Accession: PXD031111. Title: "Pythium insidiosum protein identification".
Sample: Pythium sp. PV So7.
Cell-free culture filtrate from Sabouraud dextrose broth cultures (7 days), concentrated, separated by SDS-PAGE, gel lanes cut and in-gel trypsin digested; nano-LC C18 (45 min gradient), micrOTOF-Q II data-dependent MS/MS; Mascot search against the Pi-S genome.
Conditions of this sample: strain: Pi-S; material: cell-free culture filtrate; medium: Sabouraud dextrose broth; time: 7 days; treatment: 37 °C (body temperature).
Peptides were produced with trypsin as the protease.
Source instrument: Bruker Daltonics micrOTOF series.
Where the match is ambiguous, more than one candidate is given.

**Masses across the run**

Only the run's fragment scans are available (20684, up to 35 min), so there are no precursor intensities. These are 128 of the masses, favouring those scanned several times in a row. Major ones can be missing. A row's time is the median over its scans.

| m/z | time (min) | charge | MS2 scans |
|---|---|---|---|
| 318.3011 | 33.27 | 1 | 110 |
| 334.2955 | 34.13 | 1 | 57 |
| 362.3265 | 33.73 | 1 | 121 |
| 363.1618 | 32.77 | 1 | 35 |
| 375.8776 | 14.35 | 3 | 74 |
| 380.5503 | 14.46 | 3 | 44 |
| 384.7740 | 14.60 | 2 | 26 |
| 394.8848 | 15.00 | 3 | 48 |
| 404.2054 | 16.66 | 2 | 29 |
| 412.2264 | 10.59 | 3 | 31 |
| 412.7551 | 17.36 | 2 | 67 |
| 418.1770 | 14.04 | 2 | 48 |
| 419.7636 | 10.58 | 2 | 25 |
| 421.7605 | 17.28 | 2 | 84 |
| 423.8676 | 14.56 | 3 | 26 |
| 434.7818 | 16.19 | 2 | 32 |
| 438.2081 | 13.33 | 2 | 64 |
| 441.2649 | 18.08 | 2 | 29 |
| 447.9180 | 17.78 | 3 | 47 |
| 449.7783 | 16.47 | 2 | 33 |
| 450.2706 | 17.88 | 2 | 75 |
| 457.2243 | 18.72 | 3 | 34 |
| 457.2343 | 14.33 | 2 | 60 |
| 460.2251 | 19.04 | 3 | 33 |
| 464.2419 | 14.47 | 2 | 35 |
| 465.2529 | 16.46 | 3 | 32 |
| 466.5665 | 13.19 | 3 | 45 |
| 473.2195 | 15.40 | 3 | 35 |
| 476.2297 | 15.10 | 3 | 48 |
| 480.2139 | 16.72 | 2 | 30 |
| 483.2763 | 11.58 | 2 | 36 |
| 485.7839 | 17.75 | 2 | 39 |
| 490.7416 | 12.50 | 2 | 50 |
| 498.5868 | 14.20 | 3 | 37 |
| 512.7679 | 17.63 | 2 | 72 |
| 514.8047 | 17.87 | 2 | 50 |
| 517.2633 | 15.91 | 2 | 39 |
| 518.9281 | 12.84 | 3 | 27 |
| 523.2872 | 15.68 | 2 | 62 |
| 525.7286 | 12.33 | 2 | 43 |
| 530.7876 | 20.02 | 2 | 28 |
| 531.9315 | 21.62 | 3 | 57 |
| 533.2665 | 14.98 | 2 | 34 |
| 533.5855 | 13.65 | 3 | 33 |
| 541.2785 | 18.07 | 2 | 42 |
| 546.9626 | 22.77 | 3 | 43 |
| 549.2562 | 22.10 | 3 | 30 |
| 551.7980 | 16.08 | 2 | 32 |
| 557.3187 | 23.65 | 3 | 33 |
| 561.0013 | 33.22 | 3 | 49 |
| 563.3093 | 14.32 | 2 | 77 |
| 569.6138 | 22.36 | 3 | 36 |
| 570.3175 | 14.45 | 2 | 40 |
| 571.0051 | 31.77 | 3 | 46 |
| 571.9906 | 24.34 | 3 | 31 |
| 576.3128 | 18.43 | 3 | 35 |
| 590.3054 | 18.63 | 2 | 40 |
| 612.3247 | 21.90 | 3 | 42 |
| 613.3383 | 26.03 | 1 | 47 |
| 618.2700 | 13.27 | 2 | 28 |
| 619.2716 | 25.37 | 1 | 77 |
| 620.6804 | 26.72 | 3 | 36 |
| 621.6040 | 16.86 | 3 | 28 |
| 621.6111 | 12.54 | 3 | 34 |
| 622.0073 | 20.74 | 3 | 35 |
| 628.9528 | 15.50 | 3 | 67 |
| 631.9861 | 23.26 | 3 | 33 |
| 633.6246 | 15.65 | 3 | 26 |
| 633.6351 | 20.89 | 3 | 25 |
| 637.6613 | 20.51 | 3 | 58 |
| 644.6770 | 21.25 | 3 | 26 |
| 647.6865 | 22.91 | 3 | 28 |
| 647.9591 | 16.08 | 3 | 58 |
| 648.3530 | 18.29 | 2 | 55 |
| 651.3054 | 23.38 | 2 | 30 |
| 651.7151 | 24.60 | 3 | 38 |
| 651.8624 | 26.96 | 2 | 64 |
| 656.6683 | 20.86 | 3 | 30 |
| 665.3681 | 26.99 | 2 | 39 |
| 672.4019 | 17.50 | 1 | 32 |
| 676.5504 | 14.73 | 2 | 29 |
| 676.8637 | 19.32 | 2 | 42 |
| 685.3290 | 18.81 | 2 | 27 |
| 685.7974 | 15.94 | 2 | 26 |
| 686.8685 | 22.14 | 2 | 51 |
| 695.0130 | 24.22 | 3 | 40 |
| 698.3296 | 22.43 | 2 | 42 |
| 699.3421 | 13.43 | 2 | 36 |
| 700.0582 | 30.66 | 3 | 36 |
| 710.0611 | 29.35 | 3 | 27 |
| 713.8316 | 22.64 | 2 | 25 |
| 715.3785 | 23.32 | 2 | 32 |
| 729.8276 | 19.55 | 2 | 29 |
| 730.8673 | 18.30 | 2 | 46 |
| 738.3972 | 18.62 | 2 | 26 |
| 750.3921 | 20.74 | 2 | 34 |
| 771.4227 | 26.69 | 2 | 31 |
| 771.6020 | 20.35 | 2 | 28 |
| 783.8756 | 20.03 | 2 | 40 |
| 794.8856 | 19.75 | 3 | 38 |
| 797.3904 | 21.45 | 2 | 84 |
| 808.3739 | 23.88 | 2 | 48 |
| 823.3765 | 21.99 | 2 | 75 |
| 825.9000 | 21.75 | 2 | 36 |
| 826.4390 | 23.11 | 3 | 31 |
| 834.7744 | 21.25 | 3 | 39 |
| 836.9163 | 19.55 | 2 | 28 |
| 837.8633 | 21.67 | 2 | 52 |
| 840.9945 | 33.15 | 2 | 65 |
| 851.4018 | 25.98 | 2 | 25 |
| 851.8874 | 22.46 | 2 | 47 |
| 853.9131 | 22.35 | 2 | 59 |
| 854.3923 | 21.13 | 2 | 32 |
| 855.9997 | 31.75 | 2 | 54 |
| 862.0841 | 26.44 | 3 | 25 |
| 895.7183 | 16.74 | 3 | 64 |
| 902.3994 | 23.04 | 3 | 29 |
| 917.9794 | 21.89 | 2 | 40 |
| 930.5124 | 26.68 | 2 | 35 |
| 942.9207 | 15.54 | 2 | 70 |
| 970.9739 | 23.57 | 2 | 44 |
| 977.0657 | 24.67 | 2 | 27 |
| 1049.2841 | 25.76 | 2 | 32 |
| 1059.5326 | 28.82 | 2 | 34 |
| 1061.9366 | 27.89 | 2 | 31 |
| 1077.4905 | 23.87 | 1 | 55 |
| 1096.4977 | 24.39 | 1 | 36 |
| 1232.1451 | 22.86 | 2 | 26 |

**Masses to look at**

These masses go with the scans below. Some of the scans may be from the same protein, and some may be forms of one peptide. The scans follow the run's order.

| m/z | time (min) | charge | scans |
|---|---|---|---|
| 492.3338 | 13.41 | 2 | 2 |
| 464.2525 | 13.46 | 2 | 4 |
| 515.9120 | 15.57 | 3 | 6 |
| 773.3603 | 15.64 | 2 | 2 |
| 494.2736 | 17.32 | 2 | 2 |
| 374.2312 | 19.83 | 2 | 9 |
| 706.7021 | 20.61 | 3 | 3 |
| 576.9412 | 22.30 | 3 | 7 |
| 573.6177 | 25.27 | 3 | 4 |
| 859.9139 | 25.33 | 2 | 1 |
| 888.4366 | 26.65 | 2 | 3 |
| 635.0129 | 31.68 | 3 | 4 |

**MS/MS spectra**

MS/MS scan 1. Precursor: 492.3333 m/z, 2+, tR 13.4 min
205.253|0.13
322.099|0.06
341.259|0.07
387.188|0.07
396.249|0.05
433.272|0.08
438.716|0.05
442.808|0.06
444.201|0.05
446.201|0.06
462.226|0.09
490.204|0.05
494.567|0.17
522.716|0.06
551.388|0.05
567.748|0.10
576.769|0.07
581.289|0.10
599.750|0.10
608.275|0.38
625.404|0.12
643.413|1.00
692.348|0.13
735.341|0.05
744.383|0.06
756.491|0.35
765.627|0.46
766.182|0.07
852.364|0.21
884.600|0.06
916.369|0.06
Peak annotations: y4+ 433.272, y6+ +PL 643.413, y7+ +L 756.491, y8+ +K 884.600, y8++ 442.808, b3+ +VKL 341.259, b5+ +PL 551.388, y6-H2O+ 625.404
Top candidate: VKLPLKGTK (confident, 98%)
Protein: Peptidase C1A papain C-terminal domain-containing protein (P43SY_009584, A0AAD5M3F1, Pythium insidiosum)

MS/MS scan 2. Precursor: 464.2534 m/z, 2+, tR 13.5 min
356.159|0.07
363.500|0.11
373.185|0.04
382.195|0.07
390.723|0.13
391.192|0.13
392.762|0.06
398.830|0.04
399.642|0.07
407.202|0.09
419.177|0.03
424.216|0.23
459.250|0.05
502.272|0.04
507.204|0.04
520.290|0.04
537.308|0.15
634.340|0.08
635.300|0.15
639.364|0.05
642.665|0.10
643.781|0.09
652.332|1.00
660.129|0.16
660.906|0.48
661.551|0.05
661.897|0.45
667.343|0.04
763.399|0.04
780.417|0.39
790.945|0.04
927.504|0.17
Peak annotations: y3+ +YNK 424.216, y4+ +I 537.308, y5+ +D 652.332, y6+ +K 780.417, y6++ 390.723, b3+ +FKD 391.192, b5+ +IY 667.343, y5-NH3+ 635.300, y6-NH3+ 763.399, b3-H2O+ 373.185, b6-H2O++ 382.195
Top candidate: FKDIYNK (confident, 99%)
Protein: Chitin-binding type-4 domain-containing protein (P43SY_001670, A0AAD5LTF7, Pythium insidiosum)

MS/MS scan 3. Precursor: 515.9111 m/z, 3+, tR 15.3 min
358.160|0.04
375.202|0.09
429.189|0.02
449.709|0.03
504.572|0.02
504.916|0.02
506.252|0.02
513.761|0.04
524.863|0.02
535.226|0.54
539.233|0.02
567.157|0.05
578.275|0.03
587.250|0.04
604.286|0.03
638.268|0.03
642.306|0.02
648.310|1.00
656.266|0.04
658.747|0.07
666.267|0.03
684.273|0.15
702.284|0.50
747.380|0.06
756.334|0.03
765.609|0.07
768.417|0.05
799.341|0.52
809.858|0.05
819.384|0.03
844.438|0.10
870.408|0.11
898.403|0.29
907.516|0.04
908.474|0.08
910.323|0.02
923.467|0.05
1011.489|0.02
Peak annotations: -
Top candidate: unknown

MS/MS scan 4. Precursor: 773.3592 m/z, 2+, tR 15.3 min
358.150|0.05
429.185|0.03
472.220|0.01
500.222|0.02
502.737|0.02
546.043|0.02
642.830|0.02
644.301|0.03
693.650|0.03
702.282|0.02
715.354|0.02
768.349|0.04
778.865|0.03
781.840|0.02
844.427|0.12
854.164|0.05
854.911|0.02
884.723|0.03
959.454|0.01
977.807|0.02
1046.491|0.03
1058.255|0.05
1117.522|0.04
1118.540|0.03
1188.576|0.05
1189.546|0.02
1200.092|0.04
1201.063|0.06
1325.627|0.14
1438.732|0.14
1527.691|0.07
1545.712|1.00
Peak annotations: -
Top candidate: none found

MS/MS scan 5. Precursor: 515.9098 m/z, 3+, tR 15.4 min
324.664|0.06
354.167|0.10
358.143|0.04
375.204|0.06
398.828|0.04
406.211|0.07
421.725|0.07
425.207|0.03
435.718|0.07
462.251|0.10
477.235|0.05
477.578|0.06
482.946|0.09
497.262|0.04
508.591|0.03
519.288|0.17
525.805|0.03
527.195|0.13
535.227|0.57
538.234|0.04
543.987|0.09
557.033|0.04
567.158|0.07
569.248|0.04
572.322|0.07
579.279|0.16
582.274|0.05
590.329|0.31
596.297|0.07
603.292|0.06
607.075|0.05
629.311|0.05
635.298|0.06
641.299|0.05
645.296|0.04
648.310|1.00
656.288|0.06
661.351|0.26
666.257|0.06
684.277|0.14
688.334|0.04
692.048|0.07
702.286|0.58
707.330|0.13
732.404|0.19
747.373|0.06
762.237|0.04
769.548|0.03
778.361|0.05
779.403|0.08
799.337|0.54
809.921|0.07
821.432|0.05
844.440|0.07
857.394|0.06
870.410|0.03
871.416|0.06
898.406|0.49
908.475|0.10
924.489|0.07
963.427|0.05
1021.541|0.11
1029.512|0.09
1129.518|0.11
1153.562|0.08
Peak annotations: -
Top candidate: unknown

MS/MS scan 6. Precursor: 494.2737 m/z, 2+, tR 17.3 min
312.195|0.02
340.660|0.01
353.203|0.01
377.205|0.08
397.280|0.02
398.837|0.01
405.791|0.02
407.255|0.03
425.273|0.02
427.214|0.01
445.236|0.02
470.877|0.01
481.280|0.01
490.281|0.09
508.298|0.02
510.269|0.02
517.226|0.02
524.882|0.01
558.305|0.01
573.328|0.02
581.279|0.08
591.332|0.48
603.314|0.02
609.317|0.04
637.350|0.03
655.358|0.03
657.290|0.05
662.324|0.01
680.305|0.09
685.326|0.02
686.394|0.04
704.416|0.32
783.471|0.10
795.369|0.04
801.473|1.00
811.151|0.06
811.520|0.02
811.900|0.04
Peak annotations: y3+ +TEK 377.205, y4+ +I 490.281, y5+ +T 591.332, y6+ +L 704.416, y7+ +P 801.473, y5-H2O+ 573.328, y7-H2O+ 783.471, internal PLTI 425.273, internal DPLT 427.214
Top candidate: ADPLTITEK (confident, 99%)
Protein: Uncharacterized protein (P43SY_011226, A0AAD5Q206, Pythium insidiosum)

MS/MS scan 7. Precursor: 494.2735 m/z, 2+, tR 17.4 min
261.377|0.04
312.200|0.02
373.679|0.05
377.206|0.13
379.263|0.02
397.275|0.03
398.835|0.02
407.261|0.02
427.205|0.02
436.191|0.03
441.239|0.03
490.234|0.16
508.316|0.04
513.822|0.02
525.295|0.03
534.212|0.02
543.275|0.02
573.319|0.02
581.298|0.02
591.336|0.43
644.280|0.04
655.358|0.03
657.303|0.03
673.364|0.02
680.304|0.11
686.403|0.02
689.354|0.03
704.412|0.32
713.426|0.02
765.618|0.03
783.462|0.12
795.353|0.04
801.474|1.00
The same precursor as scan 6 and at about the same time. The peaks in common include scan 6's y3+, y5+, y6+ and y7+.
Peak annotations: y3+ +TEK 377.206, y5+ +TI 591.336, y6+ +L 704.412, y7+ +P 801.474, y5-H2O+ 573.319, y6-H2O+ 686.403, y7-H2O+ 783.462
Top candidate: ADPLTITEK (fairly confident, 95%)
Protein: Uncharacterized protein (P43SY_011226, A0AAD5Q206, Pythium insidiosum)

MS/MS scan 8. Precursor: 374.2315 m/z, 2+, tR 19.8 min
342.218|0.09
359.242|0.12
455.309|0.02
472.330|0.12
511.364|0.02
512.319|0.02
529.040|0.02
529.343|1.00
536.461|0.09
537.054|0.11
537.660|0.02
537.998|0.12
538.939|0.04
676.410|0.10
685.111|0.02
Peak annotations: y3+ +ALR 359.242, y4+ +I 472.330, y5+ +G 529.343, y6+ +F 676.410, y3-NH3+ 342.218, y5-NH3+ 512.319
Top candidate: AFGIALR (tentative, 50%); alternatively AFGLAIR (tentative, 50%)
Protein: Elicitin (P43SY_008405, A0AAD5LJ74, Pythium insidiosum)

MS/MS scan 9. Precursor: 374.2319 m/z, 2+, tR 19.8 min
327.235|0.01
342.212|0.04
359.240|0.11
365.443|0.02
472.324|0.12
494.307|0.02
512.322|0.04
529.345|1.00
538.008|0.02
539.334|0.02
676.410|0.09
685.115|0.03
Peak annotations: y3+ +ALR 359.240, y4+ +I 472.324, y5+ +G 529.345, y6+ +F 676.410, y3-NH3+ 342.212, y5-NH3+ 512.322
Top candidate: AFGIALR (tentative, 50%); alternatively AFGLAIR (tentative, 50%)
Protein: Elicitin (P43SY_008405, A0AAD5LJ74, Pythium insidiosum)

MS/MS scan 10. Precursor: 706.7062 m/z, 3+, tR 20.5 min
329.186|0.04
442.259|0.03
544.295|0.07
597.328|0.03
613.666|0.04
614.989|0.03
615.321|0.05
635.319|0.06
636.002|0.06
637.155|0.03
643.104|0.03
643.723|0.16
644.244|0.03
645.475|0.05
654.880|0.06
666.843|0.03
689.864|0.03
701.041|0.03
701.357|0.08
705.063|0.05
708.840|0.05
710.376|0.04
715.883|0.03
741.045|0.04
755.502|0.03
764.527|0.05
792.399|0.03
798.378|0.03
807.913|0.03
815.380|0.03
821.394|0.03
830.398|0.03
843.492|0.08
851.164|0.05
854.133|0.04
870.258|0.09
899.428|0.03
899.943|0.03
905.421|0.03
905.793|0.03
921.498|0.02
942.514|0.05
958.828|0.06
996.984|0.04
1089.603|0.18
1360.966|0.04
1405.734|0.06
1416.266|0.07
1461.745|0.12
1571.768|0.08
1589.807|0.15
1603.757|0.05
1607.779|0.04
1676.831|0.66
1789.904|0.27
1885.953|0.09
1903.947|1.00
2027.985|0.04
Peak annotations: y9+ 1089.603, y11++ +NE 666.843, y12+ +E 1461.745, y13+ +Q 1589.807, y14+ +S 1676.831, y15+ +L 1789.904, y16+ +N 1903.947, y16+++ 635.319, b3+ +TIN 329.186, b4+ +L 442.259, y13-H2O+ 1571.768, y14-NH3++ 830.398, y16-H2O+ 1885.953
Top candidate: TINLSQENEPDIYNAIKR (fairly confident, 90%)
Protein: phosphoenolpyruvate carboxykinase (ATP) (P43SY_008437, A0AAD5LW72, Pythium insidiosum)

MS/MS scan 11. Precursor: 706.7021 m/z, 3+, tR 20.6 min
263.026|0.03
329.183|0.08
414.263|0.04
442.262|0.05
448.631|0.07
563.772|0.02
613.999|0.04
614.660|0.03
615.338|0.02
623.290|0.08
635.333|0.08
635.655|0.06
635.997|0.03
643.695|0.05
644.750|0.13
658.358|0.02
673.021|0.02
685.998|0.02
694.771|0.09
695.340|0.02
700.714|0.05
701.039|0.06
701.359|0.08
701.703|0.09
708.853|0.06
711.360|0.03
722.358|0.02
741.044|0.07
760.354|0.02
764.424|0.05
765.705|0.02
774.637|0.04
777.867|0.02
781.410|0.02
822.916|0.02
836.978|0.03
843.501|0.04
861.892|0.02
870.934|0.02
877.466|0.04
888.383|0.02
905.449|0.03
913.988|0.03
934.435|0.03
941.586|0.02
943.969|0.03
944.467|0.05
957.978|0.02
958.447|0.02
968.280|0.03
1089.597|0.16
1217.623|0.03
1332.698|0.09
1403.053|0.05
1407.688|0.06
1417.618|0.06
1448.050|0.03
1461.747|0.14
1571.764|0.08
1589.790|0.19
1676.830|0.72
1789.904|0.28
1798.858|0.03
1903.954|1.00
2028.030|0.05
Same precursor as scan 10 and at about the same time. The peaks in common include that scan's b3+, b4+, y9+, y12+, y13+, y14+, y15+ and y16+.
Peak annotations: y9+ 1089.597, y11+ +NE 1332.698, y12+ +E 1461.747, y13+ +Q 1589.790, y14+ +S 1676.830, y15+ +L 1789.904, y16+ +N 1903.954, y17+++ +I 673.021, b3+ +TIN 329.183, b4+ +L 442.262, y12-H2O++ 722.358, y13-H2O+ 1571.764, y16-NH3++ 943.969, b16-NH3+ 1798.858, y16-NH3++ M+1 944.467
Top candidate: TINLSQENEPDIYNAIKR (fairly confident, 90%)
Protein: phosphoenolpyruvate carboxykinase (ATP) (P43SY_008437, A0AAD5LW72, Pythium insidiosum)

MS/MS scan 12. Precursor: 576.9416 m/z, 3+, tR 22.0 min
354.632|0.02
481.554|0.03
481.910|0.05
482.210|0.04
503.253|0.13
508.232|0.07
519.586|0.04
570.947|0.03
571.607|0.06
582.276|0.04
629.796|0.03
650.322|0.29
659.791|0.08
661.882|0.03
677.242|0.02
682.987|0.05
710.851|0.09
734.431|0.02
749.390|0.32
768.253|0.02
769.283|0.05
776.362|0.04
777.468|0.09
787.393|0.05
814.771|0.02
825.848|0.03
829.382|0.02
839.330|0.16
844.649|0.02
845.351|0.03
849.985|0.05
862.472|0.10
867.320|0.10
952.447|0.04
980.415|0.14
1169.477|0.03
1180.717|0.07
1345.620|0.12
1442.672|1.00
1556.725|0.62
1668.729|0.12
Peak annotations: -
Top candidate: unidentified

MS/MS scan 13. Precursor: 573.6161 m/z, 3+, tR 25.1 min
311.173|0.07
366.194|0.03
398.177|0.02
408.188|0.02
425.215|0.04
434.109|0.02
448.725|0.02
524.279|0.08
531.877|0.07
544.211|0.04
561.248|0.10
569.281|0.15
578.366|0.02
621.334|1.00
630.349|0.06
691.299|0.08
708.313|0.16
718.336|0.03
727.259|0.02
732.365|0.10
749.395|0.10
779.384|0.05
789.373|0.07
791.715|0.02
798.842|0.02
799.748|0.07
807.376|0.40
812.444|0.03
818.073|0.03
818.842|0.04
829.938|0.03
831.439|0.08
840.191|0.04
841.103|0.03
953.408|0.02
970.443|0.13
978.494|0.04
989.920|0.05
Peak annotations: y3+ +SYR 425.215, y4+ +V 524.279, y5+ +P 621.334, y5++ 311.173, y6+ +Q 749.395, b3+ +NPW 398.177, b4+ +Y 561.248, b5+ +F 708.313, b6+ +V 807.376, b7+ +Y 970.443, y3-NH3+ 408.188, y6-NH3+ 732.365, y6-H2O++ 366.194, b4-NH3+ 544.211, b5-NH3+ 691.299, b6-H2O+ 789.373, b7-NH3+ 953.408, a6+ 779.384
Top candidate: NPWYFVYQPVSYR (confident, 99%)
Protein: Alpha-amylase (Poli38472_009036, A0A8K1CJT6, Pythium oligandrum)

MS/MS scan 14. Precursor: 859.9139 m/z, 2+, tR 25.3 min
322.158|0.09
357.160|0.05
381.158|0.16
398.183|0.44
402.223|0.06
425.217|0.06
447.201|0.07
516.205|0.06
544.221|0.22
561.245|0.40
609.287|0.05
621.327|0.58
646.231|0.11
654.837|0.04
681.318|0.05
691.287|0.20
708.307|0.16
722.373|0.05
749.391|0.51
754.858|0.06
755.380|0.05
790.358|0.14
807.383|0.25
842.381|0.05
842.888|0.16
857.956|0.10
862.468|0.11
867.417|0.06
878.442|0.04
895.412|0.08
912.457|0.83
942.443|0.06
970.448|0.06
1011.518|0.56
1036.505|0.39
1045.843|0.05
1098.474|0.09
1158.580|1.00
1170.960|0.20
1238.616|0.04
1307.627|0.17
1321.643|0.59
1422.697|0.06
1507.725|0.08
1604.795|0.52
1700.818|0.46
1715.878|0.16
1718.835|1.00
The same neutral mass as scan 13, at another charge and at about the same time. The peaks in common include that scan's b3+, b4+, b5+, b6+, b7+, y3+, y5+ and y6+.
Peak annotations: y3+ +SYR 425.217, y5+ +PV 621.327, y6+ +Q 749.391, y7+ +Y 912.457, y8+ +V 1011.518, y9+ +F 1158.580, y10+ +Y 1321.643, y11+ +W 1507.725, y12+ +P 1604.795, b3+ +NPW 398.183, b4+ +Y 561.245, b5+ +F 708.307, b6+ +V 807.383, b7+ +Y 970.448, b3-NH3+ 381.158, b4-NH3+ 544.221, b5-NH3+ 691.287, b6-NH3+ 790.358, a7+ 942.443, prec+ 1718.835, internal PWY 447.201
Top candidate: NPWYFVYQPVSYR (fairly confident, 90%)
Protein: Alpha-amylase (Poli38472_009036, A0A8K1CJT6, Pythium oligandrum)

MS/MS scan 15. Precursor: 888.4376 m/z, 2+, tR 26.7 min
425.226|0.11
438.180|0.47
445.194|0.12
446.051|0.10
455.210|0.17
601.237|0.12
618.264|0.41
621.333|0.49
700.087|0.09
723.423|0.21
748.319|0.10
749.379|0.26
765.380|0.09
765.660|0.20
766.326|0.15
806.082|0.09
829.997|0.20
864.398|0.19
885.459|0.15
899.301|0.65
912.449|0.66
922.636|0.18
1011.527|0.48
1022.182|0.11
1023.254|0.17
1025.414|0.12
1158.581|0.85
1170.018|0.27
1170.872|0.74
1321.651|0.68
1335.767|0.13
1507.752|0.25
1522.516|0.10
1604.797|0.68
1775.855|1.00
Compared with scan 13, the neutral mass is about 57.03 Da heavier. Recurring here: that scan's y5+ and y6+. Moved by the same mass: scan 13's b3+ to 455.210, b6+ to 864.398.
Peak annotations: y5+ 621.333, y6+ +Q 749.379, y7+ +Y 912.449, y8+ +V 1011.527, y9+ +F 1158.581, y10+ +Y 1321.651, y11+ +W 1507.752, y12+ +P 1604.797, b3+ +(cam)-NPW 455.210, b4+ +Y 618.264, b6+ +FV 864.398, b3-NH3+ 438.180, b4-NH3+ 601.237, b5-NH3+ 748.319, prec+ 1775.855
Top candidate: (cam)-NPWYFVYQPVSYR (leaning, 75%)
Protein: Alpha-amylase (Poli38472_009036, A0A8K1CJT6, Pythium oligandrum), if the peptide is right

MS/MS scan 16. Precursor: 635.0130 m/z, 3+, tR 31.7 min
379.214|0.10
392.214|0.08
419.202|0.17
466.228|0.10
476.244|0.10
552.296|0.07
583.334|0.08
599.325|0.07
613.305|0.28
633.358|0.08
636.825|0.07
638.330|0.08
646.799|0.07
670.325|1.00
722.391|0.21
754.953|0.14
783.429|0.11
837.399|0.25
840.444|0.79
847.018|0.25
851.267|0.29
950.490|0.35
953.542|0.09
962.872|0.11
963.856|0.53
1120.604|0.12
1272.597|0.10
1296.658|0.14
Peak annotations: y3+ +GFR 379.214, y5+ +FS 613.305, y6+ +G 670.325, y7+ +I 783.429, y7++ 392.214, y8+ +G 840.444, b4+ 476.244, b6+ +FV 722.391, b7+ +D 837.399, b8+ +L 950.490, b10+ +LG 1120.604
Top candidate: IAQYFVDLLGIGFSGFR (confident, 99%)
Protein: Alpha-amylase (Poli38472_009036, A0A8K1CJT6, Pythium oligandrum)

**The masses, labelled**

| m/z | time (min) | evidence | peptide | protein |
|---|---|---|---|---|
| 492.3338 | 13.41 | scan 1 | VKLPLKGTK | Peptidase C1A papain C-terminal domain-containing protein (A0AAD5M3F1) |
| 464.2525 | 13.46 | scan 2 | FKDIYNK | Chitin-binding type-4 domain-containing protein (A0AAD5LTF7) |
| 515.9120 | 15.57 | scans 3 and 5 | no label | - |
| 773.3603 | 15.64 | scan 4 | no label | - |
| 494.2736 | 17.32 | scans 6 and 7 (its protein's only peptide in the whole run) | ADPLTITEK | Uncharacterized protein (A0AAD5Q206) (rests on one peptide) |
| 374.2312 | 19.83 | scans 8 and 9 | AFGIALR (I or L uncertain) | Elicitin (A0AAD5LJ74) |
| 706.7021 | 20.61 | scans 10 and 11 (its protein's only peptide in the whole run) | TINLSQENEPDIYNAIKR | phosphoenolpyruvate carboxykinase (ATP) (A0AAD5LW72) (rests on one peptide) |
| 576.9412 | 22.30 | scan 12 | no label | - |
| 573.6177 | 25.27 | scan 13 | NPWYFVYQPVSYR | Alpha-amylase (A0A8K1CJT6) |
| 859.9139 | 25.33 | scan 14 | NPWYFVYQPVSYR | Alpha-amylase (A0A8K1CJT6) |
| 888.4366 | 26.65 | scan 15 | (cam)-NPWYFVYQPVSYR (uncertain) | Alpha-amylase (A0A8K1CJT6), if the peptide is right |
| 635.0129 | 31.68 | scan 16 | IAQYFVDLLGIGFSGFR | Alpha-amylase (A0A8K1CJT6) |

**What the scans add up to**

- Scans 13, 14 and 16: 2 peptides of Alpha-amylase (Poli38472_009036, A0A8K1CJT6, Pythium oligandrum). These scans cover residues 475-487 and 622-638 of its 889 residues. Scan 15 may belong here too.